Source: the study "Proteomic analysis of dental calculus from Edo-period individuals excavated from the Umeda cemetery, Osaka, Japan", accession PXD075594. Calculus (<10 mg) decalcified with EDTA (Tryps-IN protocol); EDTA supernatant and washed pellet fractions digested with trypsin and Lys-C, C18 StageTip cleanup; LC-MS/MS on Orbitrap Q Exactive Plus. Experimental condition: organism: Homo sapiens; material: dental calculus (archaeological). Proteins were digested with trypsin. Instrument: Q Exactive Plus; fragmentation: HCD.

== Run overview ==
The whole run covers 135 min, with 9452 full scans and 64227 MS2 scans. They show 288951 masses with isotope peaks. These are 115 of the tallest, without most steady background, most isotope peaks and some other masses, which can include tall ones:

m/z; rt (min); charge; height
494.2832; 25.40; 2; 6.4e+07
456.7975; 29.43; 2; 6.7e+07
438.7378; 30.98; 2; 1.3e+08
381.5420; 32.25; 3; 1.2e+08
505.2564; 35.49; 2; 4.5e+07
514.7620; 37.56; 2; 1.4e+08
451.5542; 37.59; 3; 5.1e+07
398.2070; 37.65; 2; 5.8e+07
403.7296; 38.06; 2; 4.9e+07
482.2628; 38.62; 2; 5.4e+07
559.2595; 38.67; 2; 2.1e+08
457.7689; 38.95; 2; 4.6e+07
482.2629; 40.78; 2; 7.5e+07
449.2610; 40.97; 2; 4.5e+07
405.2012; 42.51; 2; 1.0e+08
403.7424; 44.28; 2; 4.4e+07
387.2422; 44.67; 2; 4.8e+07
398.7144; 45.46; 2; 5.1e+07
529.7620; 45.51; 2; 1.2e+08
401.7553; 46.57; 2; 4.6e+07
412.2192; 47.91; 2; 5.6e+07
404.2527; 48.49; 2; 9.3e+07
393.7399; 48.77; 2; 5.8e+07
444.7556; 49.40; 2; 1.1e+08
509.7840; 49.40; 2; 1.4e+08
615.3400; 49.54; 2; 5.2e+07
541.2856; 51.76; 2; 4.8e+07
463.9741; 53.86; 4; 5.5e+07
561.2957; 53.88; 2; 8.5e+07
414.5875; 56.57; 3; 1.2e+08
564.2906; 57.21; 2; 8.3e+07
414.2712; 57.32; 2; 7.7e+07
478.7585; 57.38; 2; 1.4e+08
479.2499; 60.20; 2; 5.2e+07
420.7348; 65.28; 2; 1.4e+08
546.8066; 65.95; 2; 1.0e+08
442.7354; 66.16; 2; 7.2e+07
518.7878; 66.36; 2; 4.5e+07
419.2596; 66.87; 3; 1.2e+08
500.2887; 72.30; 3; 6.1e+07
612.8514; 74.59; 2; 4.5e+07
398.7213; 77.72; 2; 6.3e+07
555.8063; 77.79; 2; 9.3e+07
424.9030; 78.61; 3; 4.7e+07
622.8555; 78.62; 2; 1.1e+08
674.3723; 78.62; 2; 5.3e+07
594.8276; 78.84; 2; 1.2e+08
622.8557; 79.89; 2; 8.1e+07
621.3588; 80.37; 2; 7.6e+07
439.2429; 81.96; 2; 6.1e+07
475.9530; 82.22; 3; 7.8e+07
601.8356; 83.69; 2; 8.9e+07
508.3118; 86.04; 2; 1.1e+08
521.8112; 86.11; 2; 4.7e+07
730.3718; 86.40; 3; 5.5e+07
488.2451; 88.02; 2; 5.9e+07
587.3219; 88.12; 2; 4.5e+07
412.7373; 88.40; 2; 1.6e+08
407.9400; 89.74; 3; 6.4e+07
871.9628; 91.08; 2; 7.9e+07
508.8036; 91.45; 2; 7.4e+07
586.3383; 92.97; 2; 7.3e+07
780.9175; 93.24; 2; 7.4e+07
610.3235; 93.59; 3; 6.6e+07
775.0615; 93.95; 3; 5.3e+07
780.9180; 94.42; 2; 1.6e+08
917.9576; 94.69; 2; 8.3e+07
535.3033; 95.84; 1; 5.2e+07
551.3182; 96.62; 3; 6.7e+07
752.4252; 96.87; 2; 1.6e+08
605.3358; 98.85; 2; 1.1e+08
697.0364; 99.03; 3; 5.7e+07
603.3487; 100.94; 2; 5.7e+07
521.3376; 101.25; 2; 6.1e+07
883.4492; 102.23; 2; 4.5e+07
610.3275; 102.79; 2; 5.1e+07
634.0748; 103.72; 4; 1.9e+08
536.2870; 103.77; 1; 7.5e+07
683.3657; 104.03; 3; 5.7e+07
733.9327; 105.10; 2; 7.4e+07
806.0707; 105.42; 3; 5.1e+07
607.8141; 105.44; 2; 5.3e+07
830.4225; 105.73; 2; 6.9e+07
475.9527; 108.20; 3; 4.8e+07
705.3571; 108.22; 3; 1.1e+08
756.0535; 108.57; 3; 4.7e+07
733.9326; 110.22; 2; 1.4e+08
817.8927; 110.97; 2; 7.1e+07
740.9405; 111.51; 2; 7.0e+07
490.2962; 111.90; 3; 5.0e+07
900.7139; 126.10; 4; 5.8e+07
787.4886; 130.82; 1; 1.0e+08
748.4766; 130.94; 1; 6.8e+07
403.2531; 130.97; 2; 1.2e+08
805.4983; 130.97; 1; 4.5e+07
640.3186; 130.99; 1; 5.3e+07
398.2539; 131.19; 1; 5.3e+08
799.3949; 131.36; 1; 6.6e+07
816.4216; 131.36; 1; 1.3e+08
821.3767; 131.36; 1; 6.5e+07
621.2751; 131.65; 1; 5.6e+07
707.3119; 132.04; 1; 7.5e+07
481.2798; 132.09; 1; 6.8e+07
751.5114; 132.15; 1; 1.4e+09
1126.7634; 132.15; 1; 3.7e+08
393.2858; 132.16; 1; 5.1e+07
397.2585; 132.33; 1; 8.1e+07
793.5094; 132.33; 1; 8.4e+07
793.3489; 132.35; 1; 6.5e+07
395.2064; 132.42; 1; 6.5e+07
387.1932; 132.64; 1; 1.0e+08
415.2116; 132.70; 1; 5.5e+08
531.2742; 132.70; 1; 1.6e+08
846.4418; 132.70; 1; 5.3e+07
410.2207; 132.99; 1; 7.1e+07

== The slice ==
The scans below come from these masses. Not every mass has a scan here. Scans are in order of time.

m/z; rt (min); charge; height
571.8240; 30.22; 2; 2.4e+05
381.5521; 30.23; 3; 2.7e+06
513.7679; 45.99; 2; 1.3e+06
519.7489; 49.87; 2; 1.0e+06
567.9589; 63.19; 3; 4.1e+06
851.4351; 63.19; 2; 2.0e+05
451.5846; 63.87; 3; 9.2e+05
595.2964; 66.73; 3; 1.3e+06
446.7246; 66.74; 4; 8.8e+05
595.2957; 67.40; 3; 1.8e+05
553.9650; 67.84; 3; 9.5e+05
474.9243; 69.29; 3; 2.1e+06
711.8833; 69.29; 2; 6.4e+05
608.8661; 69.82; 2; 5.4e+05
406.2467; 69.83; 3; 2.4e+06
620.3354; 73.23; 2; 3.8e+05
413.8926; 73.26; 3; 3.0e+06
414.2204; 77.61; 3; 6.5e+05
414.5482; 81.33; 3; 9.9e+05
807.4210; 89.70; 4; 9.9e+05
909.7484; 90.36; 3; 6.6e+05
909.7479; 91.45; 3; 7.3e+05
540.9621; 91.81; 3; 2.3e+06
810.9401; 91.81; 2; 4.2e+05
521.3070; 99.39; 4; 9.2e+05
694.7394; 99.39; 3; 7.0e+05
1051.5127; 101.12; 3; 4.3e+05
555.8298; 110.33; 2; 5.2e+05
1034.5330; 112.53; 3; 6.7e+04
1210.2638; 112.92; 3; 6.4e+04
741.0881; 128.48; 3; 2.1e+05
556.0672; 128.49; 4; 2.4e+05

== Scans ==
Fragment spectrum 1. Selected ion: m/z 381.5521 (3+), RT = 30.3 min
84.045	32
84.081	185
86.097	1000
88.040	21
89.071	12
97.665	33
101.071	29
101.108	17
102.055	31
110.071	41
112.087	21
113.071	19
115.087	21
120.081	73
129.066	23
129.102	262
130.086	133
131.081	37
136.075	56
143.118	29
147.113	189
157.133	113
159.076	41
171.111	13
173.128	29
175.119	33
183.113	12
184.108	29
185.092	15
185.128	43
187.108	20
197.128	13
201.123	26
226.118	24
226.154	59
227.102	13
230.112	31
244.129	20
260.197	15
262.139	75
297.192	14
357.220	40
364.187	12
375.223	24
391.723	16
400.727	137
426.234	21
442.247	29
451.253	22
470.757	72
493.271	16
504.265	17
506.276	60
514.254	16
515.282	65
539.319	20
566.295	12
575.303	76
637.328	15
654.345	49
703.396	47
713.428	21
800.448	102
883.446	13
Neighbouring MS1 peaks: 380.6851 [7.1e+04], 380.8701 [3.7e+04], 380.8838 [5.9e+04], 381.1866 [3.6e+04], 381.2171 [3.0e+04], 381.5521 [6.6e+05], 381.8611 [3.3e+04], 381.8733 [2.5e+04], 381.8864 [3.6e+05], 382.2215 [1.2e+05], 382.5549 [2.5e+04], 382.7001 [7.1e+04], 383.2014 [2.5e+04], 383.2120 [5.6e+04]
Peptide call: IAGTPKAEIDK (very strong)
Fragment assignments: 84.045 imm E-H2O, 84.081 imm K-NH3, 86.097 imm L/I, 88.040 imm D, 101.071 int(AG-CO), 101.108 imm K, 102.055 imm E, 129.066 int(AG), 129.102 y1-H2O, 130.086 y1-NH3, 131.081 int(GT-CO), 147.113 y1, 157.133 a2, 159.076 int(GT), 185.128 b2, 226.154 int(PK), 230.112 int(AGT), 244.129 y2-H2O, 262.139 y2, 297.192 int(PKA), 375.223 y3, 391.723 y7-H2O++, 400.727 y7++, 426.234 int(PKAE), 442.247 y8-H2O++, 451.253 y8++, 470.757 y9-H2O++, 504.265 y4, 506.276 y10-H2O++, 515.282 y10++, 539.319 int(PKAEI), 575.303 y5, 654.345 int(PKAEID), 703.396 y6, 800.448 y7

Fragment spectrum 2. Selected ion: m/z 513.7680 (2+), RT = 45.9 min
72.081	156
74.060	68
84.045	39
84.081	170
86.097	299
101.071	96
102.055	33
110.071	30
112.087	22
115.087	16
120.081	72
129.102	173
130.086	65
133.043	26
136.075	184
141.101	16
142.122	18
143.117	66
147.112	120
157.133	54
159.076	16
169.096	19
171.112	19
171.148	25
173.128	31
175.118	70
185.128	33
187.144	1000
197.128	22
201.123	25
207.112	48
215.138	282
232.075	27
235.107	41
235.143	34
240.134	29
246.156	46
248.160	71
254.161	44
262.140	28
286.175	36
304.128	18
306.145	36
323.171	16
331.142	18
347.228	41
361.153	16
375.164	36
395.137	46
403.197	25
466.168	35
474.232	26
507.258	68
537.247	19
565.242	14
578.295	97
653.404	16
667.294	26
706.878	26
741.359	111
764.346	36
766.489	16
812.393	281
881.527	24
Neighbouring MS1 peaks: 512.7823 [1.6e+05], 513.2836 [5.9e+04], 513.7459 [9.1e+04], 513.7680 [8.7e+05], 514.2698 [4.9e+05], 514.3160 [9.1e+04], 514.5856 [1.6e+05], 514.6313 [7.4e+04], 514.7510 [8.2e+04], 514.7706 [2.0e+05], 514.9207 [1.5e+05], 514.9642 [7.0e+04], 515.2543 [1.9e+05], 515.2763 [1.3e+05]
Peptide call: TLAYAC(cam)VTK (very strong)
Fragment assignments: 72.081 imm V, 74.060 a1, 84.081 imm K-NH3, 86.097 imm L/I, 129.102 y1-H2O, 130.086 y1-NH3, 133.043 imm C(cam), 136.075 imm Y, 147.112 y1, 157.133 int(LA-CO), 173.128 int(VT-CO), 185.128 int(LA), 187.144 a2, 197.128 b2-H2O, 201.123 int(VT), 207.112 int(AY-CO), 215.138 b2, 232.075 int(AC(cam)), 235.107 int(AY), 248.160 y2, 286.175 b3, 306.145 int(AYA), 331.142 int(AC(cam)V), 347.228 y3, 361.153 int(C(cam)VT), 395.137 int(YAC(cam)), 507.258 y4, 578.295 y5, 741.359 y6, 812.393 y7

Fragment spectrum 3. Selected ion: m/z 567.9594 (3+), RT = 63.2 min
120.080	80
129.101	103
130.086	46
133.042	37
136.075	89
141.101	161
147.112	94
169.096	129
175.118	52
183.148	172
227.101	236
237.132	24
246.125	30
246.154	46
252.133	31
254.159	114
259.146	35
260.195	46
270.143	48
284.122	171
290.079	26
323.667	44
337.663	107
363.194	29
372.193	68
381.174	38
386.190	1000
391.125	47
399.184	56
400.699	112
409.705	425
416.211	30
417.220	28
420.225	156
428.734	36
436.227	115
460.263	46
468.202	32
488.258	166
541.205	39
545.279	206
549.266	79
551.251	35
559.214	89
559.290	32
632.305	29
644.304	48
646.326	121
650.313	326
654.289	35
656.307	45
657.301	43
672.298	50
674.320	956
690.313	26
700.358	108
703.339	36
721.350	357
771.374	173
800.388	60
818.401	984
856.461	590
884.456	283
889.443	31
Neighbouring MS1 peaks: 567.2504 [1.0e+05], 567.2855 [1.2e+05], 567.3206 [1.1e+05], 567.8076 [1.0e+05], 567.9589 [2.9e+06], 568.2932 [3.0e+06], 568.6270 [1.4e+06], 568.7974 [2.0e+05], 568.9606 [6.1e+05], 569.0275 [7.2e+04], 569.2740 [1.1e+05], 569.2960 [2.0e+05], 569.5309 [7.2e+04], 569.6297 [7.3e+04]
Peptide call: PRYAGEPIPATEC(cam)LK (very strong)
Fragment assignments: 129.101 y1-H2O, 130.086 y1-NH3, 133.042 imm C(cam), 136.075 imm Y, 141.101 int(PA-CO), 147.112 y1, 169.096 int(PA), 227.101 int(EP), 237.132 b2-NH3, 252.133 int(PAT-H2O), 254.159 b2, 260.195 y2, 270.143 int(PAT), 284.122 int(GEP), 290.079 int(EC(cam)), 337.663 b6++, 386.190 b7++, 391.125 int(TEC(cam)), 399.184 int(PATE), 400.699 y7-H2O++, 409.705 y7++, 417.220 b3, 420.225 y3, 460.263 a4, 488.258 b4, 545.279 b5, 549.266 y4, 559.214 int(PATEC(cam)), 632.305 y5-H2O, 646.326 a6, 650.313 y5, 656.307 b6-H2O, 657.301 b6-NH3, 672.298 int(PATEC(cam)L), 674.320 b6, 703.339 y6-H2O, 721.350 y6, 771.374 b7, 800.388 y7-H2O, 818.401 y7, 856.461 a8, 884.456 b8

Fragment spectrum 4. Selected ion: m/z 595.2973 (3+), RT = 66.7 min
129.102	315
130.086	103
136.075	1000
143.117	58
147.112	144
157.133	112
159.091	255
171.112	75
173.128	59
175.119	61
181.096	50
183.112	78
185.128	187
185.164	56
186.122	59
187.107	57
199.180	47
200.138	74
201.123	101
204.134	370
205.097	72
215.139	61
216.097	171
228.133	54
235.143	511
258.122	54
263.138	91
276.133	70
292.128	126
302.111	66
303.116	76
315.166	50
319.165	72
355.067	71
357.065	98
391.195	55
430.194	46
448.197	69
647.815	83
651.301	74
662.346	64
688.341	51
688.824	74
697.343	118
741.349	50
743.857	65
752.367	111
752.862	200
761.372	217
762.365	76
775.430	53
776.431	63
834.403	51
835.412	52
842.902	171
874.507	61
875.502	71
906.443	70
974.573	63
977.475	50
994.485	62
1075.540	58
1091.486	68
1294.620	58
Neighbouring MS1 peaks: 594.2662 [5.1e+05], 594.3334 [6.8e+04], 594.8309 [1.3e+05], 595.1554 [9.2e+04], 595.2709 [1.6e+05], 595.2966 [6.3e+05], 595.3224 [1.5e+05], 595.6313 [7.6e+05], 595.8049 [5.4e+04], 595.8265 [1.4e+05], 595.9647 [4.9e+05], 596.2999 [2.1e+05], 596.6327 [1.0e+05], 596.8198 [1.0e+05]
Peptide call: VYQVNWFRKDEN(deam)GK (very strong)
Fragment assignments: 129.102 y1-H2O, 130.086 y1-NH3, 136.075 imm Y, 147.112 y1, 159.091 imm W, 186.122 y2-H2O, 187.107 y2-NH3, 200.138 int(QV-CO), 204.134 y2, 228.133 int(QV), 235.143 a2, 263.138 b2, 292.128 int(YQ), 319.165 y3, 391.195 b3, 430.194 y4-H2O, 448.197 y4, 647.815 y10++, 688.341 y11-H2O++, 688.824 y11-NH3++, 697.343 y11++, 752.367 y12-H2O++, 752.862 y12-NH3++, 761.372 y12++, 842.902 y13++, 977.475 y8-NH3, 994.485 y8, 1075.540 b8-H2O, 1294.620 y10

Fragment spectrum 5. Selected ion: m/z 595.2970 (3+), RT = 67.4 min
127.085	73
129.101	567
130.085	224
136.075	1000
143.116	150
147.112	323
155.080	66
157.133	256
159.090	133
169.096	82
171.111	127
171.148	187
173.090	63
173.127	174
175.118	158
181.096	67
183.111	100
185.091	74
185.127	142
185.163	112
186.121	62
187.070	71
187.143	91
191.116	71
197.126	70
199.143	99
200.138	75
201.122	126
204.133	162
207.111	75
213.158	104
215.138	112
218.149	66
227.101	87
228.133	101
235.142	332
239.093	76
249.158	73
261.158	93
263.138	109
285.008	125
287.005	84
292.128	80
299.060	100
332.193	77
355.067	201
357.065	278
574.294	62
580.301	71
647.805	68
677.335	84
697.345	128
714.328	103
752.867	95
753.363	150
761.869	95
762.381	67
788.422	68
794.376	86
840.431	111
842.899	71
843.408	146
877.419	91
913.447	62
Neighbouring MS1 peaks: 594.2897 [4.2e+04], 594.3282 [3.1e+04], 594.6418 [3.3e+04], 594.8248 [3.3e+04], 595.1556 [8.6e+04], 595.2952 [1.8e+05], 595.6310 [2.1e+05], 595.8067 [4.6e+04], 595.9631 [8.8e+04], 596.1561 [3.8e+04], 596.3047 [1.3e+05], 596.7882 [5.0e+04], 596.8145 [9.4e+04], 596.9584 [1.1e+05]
Same precursor as scan 4. Shared peaks include that scan's b2, y1, y2, y10++, y11++ and y13++.
Peptide call: VYQVNWFRKDEN(deam)GK (moderate)
Fragment assignments: 129.101 y1-H2O, 130.085 y1-NH3, 136.075 imm Y, 147.112 y1, 159.090 imm W, 186.121 y2-H2O, 204.133 y2, 235.142 a2, 263.138 b2, 647.805 y10++, 697.345 y11++, 752.867 y12-NH3++, 753.363 y12-NH3++ isotope, 842.899 y13++

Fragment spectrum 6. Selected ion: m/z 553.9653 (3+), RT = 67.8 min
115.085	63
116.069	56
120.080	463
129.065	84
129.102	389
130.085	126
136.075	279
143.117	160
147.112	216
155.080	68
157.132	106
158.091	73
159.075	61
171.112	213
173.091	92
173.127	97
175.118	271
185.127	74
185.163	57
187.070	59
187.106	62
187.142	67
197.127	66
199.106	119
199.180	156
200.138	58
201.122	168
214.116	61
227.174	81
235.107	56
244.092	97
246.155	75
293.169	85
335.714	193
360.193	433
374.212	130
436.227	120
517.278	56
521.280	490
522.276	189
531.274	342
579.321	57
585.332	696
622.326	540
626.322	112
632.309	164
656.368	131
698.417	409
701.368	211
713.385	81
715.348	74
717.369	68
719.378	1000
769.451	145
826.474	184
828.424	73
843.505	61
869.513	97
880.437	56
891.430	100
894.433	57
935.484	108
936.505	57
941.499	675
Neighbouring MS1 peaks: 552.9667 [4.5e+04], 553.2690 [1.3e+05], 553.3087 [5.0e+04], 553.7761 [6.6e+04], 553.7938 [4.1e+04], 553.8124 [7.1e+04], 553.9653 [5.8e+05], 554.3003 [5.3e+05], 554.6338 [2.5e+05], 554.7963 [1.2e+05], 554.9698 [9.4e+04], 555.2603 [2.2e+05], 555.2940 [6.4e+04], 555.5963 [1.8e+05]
Peptide call: LLRSDIAGDPTFQAR (very strong)
Fragment assignments: 120.080 imm F, 129.065 int(AG), 157.132 int(IA-CO), 158.091 y1-NH3, 171.112 int(PT-CO), 175.118 y1, 185.127 int(IA), 199.106 int(PT), 199.180 a2, 227.174 b2, 244.092 int(AGD), 246.155 y2, 293.169 b5++, 360.193 y6++, 374.212 y3, 521.280 y4, 585.332 b5, 622.326 y5, 698.417 b6, 701.368 y6-H2O, 719.378 y6, 769.451 b7, 826.474 b8, 891.430 y8, 941.499 b9

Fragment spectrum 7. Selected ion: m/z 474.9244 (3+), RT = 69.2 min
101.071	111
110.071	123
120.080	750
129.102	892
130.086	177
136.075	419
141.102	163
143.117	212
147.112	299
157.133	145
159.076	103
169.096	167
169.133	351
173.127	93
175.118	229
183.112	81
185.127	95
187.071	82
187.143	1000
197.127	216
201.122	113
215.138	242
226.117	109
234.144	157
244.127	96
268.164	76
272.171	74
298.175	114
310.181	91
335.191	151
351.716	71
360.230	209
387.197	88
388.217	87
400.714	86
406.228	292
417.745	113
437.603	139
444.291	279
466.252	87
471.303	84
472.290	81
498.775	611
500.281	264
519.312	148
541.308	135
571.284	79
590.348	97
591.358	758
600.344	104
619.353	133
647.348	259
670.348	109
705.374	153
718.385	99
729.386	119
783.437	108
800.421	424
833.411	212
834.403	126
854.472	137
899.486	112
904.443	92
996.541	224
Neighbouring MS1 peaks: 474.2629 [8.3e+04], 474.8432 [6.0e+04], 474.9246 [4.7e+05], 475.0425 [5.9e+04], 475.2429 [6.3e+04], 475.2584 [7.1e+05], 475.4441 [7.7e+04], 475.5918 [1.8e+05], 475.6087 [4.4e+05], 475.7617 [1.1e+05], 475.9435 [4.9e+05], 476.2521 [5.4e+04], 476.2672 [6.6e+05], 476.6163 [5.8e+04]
Peptide call: TRQ(deam)LFADAIATSK (weak) or TRQ(deam)IFADAIATSK (weak)
Leucine and isoleucine cannot be told apart here.
Fragment assignments (best match): 120.080 imm F, 129.102 y1-H2O, 130.086 y1-NH3, 147.112 y1, 234.144 y2, 335.191 y3, 387.197 b3, 388.217 y4-H2O, 406.228 y4, 500.281 b4, 519.312 y5, 590.348 y6, 619.353 a5, 647.348 b5, 705.374 y7, 718.385 b6, 833.411 b7, 904.443 b8

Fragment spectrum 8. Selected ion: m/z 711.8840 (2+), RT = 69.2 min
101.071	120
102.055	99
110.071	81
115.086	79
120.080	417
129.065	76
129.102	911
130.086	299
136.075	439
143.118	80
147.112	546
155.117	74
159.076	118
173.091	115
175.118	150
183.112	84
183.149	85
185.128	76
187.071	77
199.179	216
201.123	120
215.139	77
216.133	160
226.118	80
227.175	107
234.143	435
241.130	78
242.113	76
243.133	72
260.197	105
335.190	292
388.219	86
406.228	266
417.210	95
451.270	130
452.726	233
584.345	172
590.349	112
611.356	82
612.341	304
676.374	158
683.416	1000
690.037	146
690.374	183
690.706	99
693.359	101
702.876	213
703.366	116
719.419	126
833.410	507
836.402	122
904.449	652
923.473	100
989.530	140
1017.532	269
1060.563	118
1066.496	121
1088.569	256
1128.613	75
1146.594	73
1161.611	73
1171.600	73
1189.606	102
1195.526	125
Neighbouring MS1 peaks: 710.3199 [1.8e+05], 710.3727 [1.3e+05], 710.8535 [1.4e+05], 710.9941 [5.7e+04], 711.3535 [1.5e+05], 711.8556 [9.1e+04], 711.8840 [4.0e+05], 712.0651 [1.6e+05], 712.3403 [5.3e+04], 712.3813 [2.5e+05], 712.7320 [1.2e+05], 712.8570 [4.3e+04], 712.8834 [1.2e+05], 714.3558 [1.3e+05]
Peptide call: TRQ(deam)LFADAIATSK (weak) or TRQ(deam)IFADAIATSK (weak)
Leucine and isoleucine cannot be told apart here.
Fragment assignments (best match): 120.080 imm F, 129.102 y1-H2O, 130.086 y1-NH3, 147.112 y1, 159.076 int(AD-CO), 173.091 int(AT), 185.128 int(AI), 187.071 int(AD), 215.139 int(Q(deam)L-CO), 216.133 y2-H2O, 234.143 y2, 241.130 b2-NH3, 243.133 int(Q(deam)L), 335.190 y3, 388.219 y4-H2O, 406.228 y4, 417.210 b7++, 452.726 b8++, 590.349 y6, 702.876 p-H2O++, 703.366 p-NH3++, 833.410 b7, 904.449 b8, 923.473 y9, 989.530 a9, 1017.532 b9, 1088.569 b10, 1171.600 b11-H2O, 1189.606 b11

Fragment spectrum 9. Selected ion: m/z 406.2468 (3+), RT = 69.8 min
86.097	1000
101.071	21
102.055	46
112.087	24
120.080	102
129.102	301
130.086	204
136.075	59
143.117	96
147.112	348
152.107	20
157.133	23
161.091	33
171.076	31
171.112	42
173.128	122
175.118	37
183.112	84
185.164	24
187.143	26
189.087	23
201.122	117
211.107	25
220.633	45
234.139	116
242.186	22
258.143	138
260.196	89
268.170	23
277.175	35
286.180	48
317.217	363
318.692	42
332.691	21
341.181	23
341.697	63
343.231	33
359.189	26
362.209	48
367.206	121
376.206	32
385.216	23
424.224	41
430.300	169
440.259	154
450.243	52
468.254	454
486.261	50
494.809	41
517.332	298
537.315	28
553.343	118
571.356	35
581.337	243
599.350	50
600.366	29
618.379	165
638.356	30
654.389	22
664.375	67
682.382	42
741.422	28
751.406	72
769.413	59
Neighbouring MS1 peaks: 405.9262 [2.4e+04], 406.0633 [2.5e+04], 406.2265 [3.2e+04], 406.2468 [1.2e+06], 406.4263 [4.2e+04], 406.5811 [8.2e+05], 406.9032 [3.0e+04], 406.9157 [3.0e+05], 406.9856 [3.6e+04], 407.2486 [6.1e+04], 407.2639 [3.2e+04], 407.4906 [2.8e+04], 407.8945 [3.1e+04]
Peptide call: EVRTLTSLGLK (very strong)
Fragment assignments: 86.097 imm L/I, 102.055 a1, 112.087 imm R-NH3, 129.102 y1-H2O, 130.086 y1-NH3, 143.117 int(LG-CO), 147.112 y1, 161.091 int(TS-CO), 171.076 int(TS-H2O), 171.112 int(LG), 189.087 int(TS), 201.122 a2, 211.107 b2-H2O, 242.186 y2-H2O, 258.143 int(SLG), 260.196 y2, 317.217 y3, 341.697 b6-H2O++, 359.189 int(TSLG), 367.206 b3-H2O, 385.216 b3, 430.300 y4, 468.254 b4-H2O, 486.261 b4, 494.809 y9++, 517.332 y5, 571.356 a5, 581.337 b5-H2O, 599.350 b5, 600.366 y6-H2O, 618.379 y6, 682.382 b6-H2O, 769.413 b7-H2O

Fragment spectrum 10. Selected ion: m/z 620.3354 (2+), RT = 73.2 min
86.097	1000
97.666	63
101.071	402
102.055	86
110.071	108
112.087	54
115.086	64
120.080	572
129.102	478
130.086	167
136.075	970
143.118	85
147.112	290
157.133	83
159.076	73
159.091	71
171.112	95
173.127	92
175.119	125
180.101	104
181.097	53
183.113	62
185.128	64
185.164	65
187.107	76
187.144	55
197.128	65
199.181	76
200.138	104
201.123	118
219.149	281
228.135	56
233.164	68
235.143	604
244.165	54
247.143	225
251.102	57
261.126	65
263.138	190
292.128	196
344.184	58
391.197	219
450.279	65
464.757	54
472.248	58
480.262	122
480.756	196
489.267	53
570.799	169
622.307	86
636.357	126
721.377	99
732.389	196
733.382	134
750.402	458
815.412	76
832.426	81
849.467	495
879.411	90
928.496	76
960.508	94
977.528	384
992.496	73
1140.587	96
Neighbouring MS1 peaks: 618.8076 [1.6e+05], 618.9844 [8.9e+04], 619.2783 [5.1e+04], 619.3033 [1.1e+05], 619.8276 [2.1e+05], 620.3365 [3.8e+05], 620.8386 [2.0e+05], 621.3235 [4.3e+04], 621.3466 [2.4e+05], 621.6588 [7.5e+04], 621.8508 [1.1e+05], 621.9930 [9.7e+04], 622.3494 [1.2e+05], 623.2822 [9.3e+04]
Compared with scan 4, this peptide measures about 544.21 Da lighter. The peaks in common include that scan's b2, b3 and y1. Shifted by that mass, divided by the ion's charge: that scan's y8 to 450.279 (y3 here), y10 to 750.402 (y5 here), y12++ to 489.267 (y7++ here), y13++ to 570.799 (y8++ here).
Peptide call: VYQVNWFRK (very strong)
Fragment assignments: 101.071 imm Q, 112.087 imm R-NH3, 120.080 imm F, 129.102 y1-H2O, 130.086 y1-NH3, 136.075 imm Y, 147.112 y1, 159.091 imm W, 200.138 int(QV-CO), 228.135 int(QV), 235.143 a2, 263.138 b2, 292.128 int(YQ), 391.197 b3, 450.279 y3, 472.248 b4-H2O, 480.756 y7-NH3++, 489.267 y7++, 570.799 y8++, 636.357 y4, 733.382 y5-NH3, 750.402 y5, 849.467 y6, 960.508 y7-NH3, 977.528 y7, 1140.587 y8

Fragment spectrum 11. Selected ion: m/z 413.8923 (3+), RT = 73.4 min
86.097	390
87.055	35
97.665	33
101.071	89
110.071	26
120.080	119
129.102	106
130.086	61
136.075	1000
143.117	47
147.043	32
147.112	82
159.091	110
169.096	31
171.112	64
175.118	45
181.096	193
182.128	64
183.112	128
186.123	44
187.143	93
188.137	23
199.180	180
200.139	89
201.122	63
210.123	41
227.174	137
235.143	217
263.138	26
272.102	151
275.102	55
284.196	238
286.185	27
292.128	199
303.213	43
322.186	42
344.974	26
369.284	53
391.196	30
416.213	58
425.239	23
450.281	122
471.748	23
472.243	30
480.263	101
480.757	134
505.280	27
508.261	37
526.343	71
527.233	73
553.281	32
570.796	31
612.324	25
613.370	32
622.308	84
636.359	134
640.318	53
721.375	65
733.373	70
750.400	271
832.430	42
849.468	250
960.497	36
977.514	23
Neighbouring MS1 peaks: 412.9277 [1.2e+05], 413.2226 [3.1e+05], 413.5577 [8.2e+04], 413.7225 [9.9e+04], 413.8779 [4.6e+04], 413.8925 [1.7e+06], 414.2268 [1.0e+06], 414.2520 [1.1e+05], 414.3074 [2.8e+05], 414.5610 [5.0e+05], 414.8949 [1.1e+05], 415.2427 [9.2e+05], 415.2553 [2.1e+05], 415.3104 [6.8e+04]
Same neutral mass as scan 10, in a different charge state and at about the same time. Shared peaks include scan 10's b3, y1, y3, y4, y5, y6, y7 and y8++.
Peptide call: VYQVNWFRK (very strong)
Fragment assignments: 87.055 imm N, 101.071 imm Q, 120.080 imm F, 129.102 y1-H2O, 130.086 y1-NH3, 136.075 imm Y, 147.112 y1, 159.091 imm W, 235.143 a2, 263.138 b2, 286.185 y2-NH3, 292.128 int(YQ), 303.213 y2, 391.196 b3, 425.239 y6++, 450.281 y3, 480.757 y7-NH3++, 570.796 y8++, 636.359 y4, 733.373 y5-NH3, 750.400 y5, 849.468 y6, 960.497 y7-NH3, 977.514 y7

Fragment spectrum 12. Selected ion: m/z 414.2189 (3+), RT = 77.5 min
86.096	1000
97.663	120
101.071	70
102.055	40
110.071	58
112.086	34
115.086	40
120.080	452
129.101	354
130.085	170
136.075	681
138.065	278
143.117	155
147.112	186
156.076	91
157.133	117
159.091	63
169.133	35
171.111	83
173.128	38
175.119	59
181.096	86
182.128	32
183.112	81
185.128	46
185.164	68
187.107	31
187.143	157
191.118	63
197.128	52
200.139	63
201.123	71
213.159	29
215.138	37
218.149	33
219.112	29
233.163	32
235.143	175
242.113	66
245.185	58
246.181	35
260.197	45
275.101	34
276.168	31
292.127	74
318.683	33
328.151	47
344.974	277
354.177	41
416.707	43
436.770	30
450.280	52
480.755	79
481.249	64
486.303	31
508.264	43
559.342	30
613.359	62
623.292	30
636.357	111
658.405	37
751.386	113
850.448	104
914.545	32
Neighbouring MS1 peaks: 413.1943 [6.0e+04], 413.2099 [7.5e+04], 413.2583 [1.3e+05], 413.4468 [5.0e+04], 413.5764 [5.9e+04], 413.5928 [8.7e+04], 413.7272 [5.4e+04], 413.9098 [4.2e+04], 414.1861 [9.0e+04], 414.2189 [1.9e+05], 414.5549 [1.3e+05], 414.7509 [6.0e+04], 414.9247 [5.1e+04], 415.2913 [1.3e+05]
Against scan 10, the neutral mass is about 0.98 Da heavier. Shared peaks include that scan's y1, y3 and y4. Shifted by that mass: scan 10's y5 to 751.386, y6 to 850.448.
Peptide call: VYQVN(deam)WFRK (very strong)
Fragment assignments: 101.071 imm Q, 112.086 imm R-NH3, 120.080 imm F, 129.101 y1-H2O, 130.085 y1-NH3, 136.075 imm Y, 147.112 y1, 159.091 imm W, 235.143 a2, 318.683 y4++, 450.280 y3, 481.249 y7-NH3++, 636.357 y4, 751.386 y5, 850.448 y6

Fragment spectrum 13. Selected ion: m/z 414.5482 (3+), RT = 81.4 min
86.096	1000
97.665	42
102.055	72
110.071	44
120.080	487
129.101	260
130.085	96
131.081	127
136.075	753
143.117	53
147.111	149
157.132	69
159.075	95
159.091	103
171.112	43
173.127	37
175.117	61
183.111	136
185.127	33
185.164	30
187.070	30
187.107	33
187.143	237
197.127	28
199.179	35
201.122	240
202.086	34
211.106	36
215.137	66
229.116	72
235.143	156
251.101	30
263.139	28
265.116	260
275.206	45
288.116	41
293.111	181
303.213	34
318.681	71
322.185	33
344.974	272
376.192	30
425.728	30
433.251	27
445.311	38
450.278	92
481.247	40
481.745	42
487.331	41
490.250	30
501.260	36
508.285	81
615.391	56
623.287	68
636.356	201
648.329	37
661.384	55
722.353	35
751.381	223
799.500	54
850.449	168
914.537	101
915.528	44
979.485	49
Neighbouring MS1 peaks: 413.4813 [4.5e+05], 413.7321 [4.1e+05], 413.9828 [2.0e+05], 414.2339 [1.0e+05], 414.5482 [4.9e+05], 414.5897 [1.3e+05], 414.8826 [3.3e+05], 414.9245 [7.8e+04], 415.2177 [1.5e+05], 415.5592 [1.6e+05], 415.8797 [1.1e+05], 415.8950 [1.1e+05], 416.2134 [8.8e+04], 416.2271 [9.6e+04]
Relative to scan 12, this peptide measures about 0.99 Da heavier. Shared peaks include that scan's y1, y3, y4, y4++, y5 and y6.
Peptide call: VYQ(deam)VN(deam)WFRK (very strong)
Fragment assignments: 120.080 imm F, 129.101 y1-H2O, 130.085 y1-NH3, 136.075 imm Y, 147.111 y1, 159.091 imm W, 235.143 a2, 263.139 b2, 303.213 y2, 318.681 y4++, 376.192 y5++, 425.728 y6++, 433.251 y3-NH3, 450.278 y3, 490.250 y7++, 636.356 y4, 751.381 y5, 850.449 y6, 979.485 y7

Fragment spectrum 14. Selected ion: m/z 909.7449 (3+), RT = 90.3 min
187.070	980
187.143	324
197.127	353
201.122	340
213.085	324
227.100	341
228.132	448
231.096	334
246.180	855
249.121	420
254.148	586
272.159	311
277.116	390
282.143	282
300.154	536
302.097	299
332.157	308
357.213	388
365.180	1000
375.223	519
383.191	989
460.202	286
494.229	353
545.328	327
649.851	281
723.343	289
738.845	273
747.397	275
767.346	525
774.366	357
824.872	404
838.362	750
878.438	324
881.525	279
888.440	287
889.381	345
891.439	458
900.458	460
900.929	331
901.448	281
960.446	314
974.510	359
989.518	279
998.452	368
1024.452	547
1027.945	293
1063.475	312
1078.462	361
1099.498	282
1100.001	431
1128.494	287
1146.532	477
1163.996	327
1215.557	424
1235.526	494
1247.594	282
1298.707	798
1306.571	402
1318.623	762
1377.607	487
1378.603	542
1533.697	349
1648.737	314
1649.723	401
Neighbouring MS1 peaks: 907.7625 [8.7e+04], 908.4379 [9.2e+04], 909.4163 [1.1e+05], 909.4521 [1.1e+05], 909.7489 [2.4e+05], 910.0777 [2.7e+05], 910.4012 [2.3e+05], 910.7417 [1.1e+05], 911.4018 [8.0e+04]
Peptide call: EGLTATTFEEDGVAAGN(deam)HEYC(cam)VEVK (strong)
Fragment assignments: 187.070 b2, 228.132 int(GVA), 246.180 y2, 272.159 a3, 282.143 b3-H2O, 300.154 b3, 302.097 int(EDG), 357.213 y3-H2O, 375.223 y3, 383.191 b4-H2O, 738.845 y13++, 767.346 y14++, 824.872 y15++, 889.381 y16++, 1063.475 y8, 1128.494 y20++, 1163.996 y21++, 1235.526 y10, 1306.571 y11, 1377.607 y12, 1378.603 y12 isotope, 1533.697 y14, 1648.737 y15

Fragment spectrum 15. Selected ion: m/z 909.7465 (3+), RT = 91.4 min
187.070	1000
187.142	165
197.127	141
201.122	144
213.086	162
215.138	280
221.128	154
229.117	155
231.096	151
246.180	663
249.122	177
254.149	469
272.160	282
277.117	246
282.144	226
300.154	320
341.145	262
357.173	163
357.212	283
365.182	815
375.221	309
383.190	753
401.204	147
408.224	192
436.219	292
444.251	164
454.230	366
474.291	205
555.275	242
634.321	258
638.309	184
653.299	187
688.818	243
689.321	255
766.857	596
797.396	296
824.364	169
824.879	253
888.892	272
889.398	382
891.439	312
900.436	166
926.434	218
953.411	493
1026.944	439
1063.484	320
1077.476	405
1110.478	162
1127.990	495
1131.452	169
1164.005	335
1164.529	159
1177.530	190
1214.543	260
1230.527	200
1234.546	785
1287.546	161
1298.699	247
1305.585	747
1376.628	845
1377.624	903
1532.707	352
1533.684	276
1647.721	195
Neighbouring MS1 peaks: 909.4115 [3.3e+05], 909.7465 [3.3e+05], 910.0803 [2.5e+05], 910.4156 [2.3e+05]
Peptide call: EGLTATTFEEDGVAAGNHEYC(cam)VEVK selected as M+1 (very strong)
Fragment assignments: 187.070 b2, 187.142 int(LT-CO), 197.127 int(LT-H2O), 201.122 int(VE-CO), 215.138 int(LT), 221.128 int(TF-CO), 229.117 int(VE), 246.180 y2, 249.122 int(TF), 272.160 a3, 277.117 int(FE), 282.144 b3-H2O, 300.154 b3, 357.212 y3-H2O, 375.221 y3, 383.190 b4-H2O, 401.204 b4, 454.230 b5-H2O, 474.291 y4, 555.275 b6-H2O, 634.321 y5, 653.299 y11++, 688.818 y12++, 689.321 y12++ isotope, 766.857 y14++, 797.396 y6, 824.364 y15++, 888.892 y16++, 889.398 y16++ isotope, 926.434 y7, 953.411 y17++, 1026.944 y18++, 1063.484 y8, 1077.476 y19++, 1127.990 y20++, 1177.530 y9, 1234.546 y10, 1305.585 y11, 1376.628 y12, 1377.624 y12 isotope, 1532.707 y14, 1647.721 y15

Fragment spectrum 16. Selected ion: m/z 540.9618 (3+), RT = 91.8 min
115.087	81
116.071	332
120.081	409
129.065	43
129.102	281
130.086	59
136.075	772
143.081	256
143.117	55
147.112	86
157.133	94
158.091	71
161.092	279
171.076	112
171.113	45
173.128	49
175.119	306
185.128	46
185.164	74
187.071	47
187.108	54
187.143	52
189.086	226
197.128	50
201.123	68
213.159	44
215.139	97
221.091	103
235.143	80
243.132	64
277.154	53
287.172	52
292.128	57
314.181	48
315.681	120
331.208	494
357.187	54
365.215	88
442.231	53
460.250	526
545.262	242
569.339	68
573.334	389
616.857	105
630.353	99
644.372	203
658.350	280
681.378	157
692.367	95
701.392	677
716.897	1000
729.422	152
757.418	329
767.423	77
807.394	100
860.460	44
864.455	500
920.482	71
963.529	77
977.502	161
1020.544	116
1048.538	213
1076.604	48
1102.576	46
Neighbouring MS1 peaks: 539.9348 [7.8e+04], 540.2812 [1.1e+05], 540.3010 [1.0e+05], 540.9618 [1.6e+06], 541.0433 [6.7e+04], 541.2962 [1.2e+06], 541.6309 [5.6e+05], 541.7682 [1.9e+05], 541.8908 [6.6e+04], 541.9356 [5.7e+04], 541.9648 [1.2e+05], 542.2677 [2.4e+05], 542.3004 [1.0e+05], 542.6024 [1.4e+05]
Peptide call: STAERIVYGALEGVR (very strong)
Fragment assignments: 129.065 int(GA), 136.075 imm Y, 157.133 int(AL-CO), 158.091 y1-NH3, 161.092 a2, 171.076 b2-H2O, 175.119 y1, 185.128 int(AL), 185.164 int(IV-CO), 187.071 int(EG), 189.086 b2, 213.159 int(IV), 215.139 int(LE-CO), 221.091 int(YG), 243.132 int(LE), 287.172 y5++, 292.128 int(YGA), 314.181 y3-NH3, 331.208 y3, 357.187 int(AER), 460.250 y4, 545.262 b5, 573.334 y5, 616.857 y11++, 630.353 a6, 644.372 y6, 658.350 b6, 681.378 y12++, 701.392 y7, 716.897 y13++, 729.422 a7, 757.418 b7, 767.423 y14++, 864.455 y8, 920.482 b8, 963.529 y9, 977.502 b9, 1020.544 a10, 1048.538 b10, 1076.604 y10

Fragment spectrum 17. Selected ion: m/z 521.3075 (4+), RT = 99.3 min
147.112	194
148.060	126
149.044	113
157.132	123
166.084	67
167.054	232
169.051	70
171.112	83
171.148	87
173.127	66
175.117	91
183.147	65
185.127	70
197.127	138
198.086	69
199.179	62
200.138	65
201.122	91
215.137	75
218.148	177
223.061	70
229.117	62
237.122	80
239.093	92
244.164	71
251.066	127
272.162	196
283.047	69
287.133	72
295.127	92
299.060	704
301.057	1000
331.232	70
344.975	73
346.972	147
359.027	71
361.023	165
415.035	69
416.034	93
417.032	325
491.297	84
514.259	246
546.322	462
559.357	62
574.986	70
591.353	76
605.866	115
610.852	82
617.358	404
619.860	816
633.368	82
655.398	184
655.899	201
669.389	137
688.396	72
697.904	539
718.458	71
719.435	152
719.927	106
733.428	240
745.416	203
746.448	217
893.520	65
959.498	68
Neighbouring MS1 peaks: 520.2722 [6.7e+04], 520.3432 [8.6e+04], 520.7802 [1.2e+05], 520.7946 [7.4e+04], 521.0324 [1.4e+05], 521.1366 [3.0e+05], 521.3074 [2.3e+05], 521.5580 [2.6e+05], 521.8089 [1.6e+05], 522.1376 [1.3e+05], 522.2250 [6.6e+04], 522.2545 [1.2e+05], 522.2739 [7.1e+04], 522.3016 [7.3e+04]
Peptide call: RIEDVRIVLSGVGAAGSAIAK (very strong)
Fragment assignments: 147.112 y1, 200.138 y2-H2O, 201.122 y2-NH3, 218.148 y2, 287.133 int(AAGS), 331.232 y3, 491.297 b8++, 514.259 b4, 546.322 y6, 591.353 b10++, 610.852 b11-H2O++, 617.358 y7, 619.860 b11++, 669.389 b12++, 688.396 y8, 697.904 b13++, 733.428 b14++, 745.416 y9

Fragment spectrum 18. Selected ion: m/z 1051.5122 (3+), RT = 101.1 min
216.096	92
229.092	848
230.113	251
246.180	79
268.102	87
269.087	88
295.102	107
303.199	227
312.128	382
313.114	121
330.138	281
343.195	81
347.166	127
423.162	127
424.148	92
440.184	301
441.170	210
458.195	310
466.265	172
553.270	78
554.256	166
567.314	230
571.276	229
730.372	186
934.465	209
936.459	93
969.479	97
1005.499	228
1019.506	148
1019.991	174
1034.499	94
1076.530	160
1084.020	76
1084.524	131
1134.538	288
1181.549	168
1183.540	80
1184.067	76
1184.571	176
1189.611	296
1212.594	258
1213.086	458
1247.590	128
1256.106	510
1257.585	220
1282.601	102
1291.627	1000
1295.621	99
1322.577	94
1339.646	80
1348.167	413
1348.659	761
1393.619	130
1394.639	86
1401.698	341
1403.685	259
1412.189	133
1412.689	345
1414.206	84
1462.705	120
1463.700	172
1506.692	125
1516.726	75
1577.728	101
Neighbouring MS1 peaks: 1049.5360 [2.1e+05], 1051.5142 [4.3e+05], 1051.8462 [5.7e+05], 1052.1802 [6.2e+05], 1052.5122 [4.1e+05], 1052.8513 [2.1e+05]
Peptide call: NNTQIASGVTETTYRDPDLAAGFYTYGVK (very strong)
Fragment assignments: 216.096 int(NT), 229.092 b2, 230.113 int(TQ), 246.180 y2, 303.199 y3, 312.128 b3-H2O, 313.114 b3-NH3, 330.138 b3, 343.195 int(TQI), 440.184 b4-H2O, 441.170 b4-NH3, 458.195 b4, 466.265 y4, 553.270 b5-H2O, 554.256 b5-NH3, 567.314 y5, 571.276 b5, 730.372 y6, 934.465 y8, 969.479 b10-NH3, 1005.499 y9, 1019.506 y18++, 1076.530 y10, 1084.020 y19++, 1084.524 y19++ isotope, 1134.538 y20++, 1184.067 y21++, 1184.571 y21++ isotope, 1189.611 y11, 1212.594 y22++, 1213.086 y22++ isotope, 1247.590 y23-NH3++, 1256.106 y23++, 1282.601 y24-H2O++, 1291.627 y24++, 1339.646 y25-NH3++, 1348.167 y25++, 1348.659 y25++ isotope, 1401.698 y13, 1403.685 y26-NH3++, 1412.189 y26++, 1412.689 y26++ isotope, 1462.705 y27++, 1516.726 y14

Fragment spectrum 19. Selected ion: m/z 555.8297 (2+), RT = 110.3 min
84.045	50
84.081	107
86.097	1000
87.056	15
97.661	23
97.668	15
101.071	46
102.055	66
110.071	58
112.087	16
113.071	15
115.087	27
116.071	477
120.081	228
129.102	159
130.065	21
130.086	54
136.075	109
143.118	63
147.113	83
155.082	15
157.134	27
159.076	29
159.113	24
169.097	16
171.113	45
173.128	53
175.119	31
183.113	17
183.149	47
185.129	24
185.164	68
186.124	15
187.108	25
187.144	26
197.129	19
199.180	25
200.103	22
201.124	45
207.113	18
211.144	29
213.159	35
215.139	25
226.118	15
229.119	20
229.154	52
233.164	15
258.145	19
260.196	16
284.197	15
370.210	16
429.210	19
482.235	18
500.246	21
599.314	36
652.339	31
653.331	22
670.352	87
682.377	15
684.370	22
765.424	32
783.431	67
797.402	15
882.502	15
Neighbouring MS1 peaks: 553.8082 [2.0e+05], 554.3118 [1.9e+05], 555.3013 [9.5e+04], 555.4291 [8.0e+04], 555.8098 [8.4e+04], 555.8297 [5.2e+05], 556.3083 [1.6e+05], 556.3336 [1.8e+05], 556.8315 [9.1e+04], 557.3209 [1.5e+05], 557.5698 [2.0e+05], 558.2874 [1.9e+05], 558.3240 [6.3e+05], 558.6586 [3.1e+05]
Peptide call: TGAAQAVALVLP (very strong)
Fragment assignments: 84.045 imm Q-NH3, 86.097 imm L/I, 101.071 imm Q, 116.071 y1, 143.118 int(AV-CO), 157.134 int(AL-CO), 159.076 b2, 171.113 int(AV), 185.129 int(AL), 185.164 int(LV-CO), 200.103 int(AQ), 211.144 y2-H2O, 213.159 int(LV), 229.154 y2, 284.197 int(VAL), 370.210 int(AQAV), 429.210 b5, 482.235 b6-H2O, 500.246 b6, 599.314 b7, 652.339 b8-H2O, 653.331 b8-NH3, 670.352 b8, 765.424 b9-H2O, 783.431 b9, 882.502 b10

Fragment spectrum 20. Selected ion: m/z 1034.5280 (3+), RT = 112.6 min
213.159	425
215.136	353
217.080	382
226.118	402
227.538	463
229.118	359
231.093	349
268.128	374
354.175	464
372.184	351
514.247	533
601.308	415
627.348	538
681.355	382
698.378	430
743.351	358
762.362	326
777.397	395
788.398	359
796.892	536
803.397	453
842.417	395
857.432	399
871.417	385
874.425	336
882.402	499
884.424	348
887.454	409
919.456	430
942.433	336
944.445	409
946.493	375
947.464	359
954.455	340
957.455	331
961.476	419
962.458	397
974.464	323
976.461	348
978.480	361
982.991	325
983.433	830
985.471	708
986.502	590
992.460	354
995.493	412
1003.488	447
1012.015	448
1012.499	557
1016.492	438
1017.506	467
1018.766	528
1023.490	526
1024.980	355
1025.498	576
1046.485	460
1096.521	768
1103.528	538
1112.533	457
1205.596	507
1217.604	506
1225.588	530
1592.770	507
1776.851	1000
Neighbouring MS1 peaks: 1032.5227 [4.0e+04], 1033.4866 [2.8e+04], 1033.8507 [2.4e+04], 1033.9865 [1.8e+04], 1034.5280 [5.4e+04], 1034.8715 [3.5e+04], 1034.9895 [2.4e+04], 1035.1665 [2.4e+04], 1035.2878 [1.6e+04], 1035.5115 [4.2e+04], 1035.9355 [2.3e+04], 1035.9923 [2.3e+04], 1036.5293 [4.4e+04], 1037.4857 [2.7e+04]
Peptide call: no reliable match

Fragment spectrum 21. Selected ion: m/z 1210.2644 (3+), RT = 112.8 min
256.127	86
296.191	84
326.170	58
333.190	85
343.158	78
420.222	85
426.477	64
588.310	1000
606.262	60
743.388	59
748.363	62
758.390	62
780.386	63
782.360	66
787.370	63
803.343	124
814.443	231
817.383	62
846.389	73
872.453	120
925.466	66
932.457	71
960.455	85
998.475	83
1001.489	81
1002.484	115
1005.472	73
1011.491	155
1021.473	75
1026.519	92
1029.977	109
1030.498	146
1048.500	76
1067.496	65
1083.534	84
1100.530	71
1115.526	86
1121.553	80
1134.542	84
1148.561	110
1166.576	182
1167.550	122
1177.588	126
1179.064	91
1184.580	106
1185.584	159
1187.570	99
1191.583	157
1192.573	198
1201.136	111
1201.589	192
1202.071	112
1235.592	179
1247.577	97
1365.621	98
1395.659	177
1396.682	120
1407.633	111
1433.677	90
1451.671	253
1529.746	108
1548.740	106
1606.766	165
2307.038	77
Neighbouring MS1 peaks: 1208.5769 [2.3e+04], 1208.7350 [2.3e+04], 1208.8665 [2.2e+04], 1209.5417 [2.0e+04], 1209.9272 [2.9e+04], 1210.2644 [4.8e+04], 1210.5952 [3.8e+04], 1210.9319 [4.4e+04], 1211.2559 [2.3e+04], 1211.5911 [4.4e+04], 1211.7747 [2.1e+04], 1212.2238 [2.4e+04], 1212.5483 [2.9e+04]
Peptide call: VTLKWDAPN(deam)GTPNPNPGTTTLSESFENGIPASWK selected as M+1 (strong)
Fragment assignments: 256.127 int(GTP), 296.191 b3-H2O, 333.190 y2, 420.222 y3, 588.310 y5, 743.388 b6, 814.443 b7, 872.453 y8, 1001.489 y9, 1002.484 y19-H2O++, 1011.491 y19++, 1026.519 b9, 1083.534 b10, 1148.561 y10, 1166.576 b11-H2O, 1167.550 b11-NH3, 1184.580 b11, 1185.584 b11 isotope, 1235.592 y11, 1395.659 b13, 1407.633 y27++, 1433.677 y13-H2O, 1451.671 y13, 1606.766 b15

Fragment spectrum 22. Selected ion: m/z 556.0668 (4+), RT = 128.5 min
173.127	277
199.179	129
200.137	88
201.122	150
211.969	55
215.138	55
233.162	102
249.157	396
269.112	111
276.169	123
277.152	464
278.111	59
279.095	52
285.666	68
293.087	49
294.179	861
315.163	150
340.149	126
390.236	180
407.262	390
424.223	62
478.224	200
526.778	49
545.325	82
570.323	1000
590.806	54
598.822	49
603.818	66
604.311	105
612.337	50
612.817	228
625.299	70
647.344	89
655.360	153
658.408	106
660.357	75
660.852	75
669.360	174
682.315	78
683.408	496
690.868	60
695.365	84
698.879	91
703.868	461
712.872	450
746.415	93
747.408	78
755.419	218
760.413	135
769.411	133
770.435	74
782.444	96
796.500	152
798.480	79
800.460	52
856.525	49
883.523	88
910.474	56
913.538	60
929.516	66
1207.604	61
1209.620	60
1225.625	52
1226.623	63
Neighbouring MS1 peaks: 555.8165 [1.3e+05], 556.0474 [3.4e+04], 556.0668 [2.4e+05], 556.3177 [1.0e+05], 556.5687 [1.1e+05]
Peptide call: KADYFGLTRATLSLIYLFK selected as M+1 (very strong)
Fragment assignments: 173.127 int(LS-CO), 200.137 b2, 201.122 int(LS), 215.138 int(LT), 276.169 y2-H2O, 277.152 y2-NH3, 279.095 int(DY), 285.666 y4++, 294.179 y2, 315.163 b3, 390.236 y3-NH3, 407.262 y3, 424.223 int(YLF), 478.224 b4, 526.778 b9++, 570.323 y4, 603.818 b11-H2O++, 604.311 b11-NH3++, 612.817 b11++, 625.299 b5, 660.357 b12-H2O++, 660.852 b12-NH3++, 669.360 b12++, 682.315 b6, 683.408 y5, 703.868 b13-H2O++, 712.872 b13++, 760.413 b14-H2O++, 769.411 b14++, 796.500 y6, 798.480 y14++, 883.523 y7, 1207.604 b11-NH3

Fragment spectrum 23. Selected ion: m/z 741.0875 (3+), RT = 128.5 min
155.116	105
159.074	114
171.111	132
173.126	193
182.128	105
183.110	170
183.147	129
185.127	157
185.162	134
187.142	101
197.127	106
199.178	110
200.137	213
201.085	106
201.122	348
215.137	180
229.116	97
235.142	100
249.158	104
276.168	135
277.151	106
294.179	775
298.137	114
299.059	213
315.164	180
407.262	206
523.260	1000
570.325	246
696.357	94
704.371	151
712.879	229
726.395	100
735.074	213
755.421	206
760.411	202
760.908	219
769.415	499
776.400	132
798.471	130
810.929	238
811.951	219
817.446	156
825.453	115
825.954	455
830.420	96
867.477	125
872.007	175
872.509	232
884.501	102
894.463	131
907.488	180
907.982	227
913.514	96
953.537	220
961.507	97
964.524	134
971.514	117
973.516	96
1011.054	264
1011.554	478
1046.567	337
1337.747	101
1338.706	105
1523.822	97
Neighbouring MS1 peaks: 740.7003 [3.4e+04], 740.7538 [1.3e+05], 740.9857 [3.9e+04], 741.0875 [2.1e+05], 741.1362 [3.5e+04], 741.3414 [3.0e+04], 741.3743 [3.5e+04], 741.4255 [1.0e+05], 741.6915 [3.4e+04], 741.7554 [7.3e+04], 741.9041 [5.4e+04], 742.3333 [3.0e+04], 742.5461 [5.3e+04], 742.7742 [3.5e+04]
Peptide call: KADYFGLTRATLSLIYLFK selected as M+1 (very strong)
Fragment assignments: 171.111 int(GL), 173.126 int(LS-CO), 182.128 b2-H2O, 183.110 b2-NH3, 187.142 int(LT-CO), 197.127 int(LT-H2O), 200.137 b2, 201.122 int(LS), 215.137 int(LT), 276.168 y2-H2O, 277.151 y2-NH3, 294.179 y2, 298.137 b3-NH3, 315.164 b3, 407.262 y3, 570.325 y4, 712.879 b13++, 735.074 p-NH3+++, 760.411 b14-H2O++, 760.908 b14-NH3++, 769.415 b14++, 798.471 y14++, 817.446 b15-NH3++, 825.954 b15++, 872.007 y15++, 872.509 y15++ isotope, 907.488 b16++, 907.982 b16++ isotope, 953.537 y16++, 1011.054 y17++, 1011.554 y17++ isotope, 1046.567 y18++

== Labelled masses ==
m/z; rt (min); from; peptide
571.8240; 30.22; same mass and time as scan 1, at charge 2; IAGTPKAEIDK
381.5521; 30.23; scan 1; IAGTPKAEIDK
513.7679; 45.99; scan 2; TLAYAC(cam)VTK
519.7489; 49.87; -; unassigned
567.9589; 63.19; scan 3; PRYAGEPIPATEC(cam)LK
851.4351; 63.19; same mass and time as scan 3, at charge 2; PRYAGEPIPATEC(cam)LK
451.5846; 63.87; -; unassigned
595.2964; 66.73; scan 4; VYQVNWFRKDEN(deam)GK
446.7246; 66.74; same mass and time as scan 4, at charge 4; VYQVNWFRKDEN(deam)GK
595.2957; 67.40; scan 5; VYQVNWFRKDEN(deam)GK (uncertain)
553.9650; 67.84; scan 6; LLRSDIAGDPTFQAR
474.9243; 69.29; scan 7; TRQ(deam)LFADAIATSK (I or L uncertain)
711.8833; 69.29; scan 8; TRQ(deam)LFADAIATSK (I or L uncertain)
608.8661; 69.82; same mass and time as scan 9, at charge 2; EVRTLTSLGLK
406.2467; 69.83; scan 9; EVRTLTSLGLK
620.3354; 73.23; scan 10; VYQVNWFRK
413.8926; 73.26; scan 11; VYQVNWFRK
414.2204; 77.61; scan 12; VYQVN(deam)WFRK
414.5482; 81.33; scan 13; VYQ(deam)VN(deam)WFRK
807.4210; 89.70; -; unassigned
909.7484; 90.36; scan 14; EGLTATTFEEDGVAAGN(deam)HEYC(cam)VEVK
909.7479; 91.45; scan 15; EGLTATTFEEDGVAAGNHEYC(cam)VEVK selected as M+1
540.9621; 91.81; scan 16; STAERIVYGALEGVR
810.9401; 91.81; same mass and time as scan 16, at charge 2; STAERIVYGALEGVR
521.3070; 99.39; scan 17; RIEDVRIVLSGVGAAGSAIAK
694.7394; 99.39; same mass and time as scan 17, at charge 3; RIEDVRIVLSGVGAAGSAIAK
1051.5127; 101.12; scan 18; NNTQIASGVTETTYRDPDLAAGFYTYGVK
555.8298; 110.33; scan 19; TGAAQAVALVLP
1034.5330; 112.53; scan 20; unassigned
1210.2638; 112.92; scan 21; VTLKWDAPN(deam)GTPNPNPGTTTLSESFENGIPASWK selected as M+1
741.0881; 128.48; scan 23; KADYFGLTRATLSLIYLFK selected as M+1
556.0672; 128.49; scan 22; KADYFGLTRATLSLIYLFK selected as M+1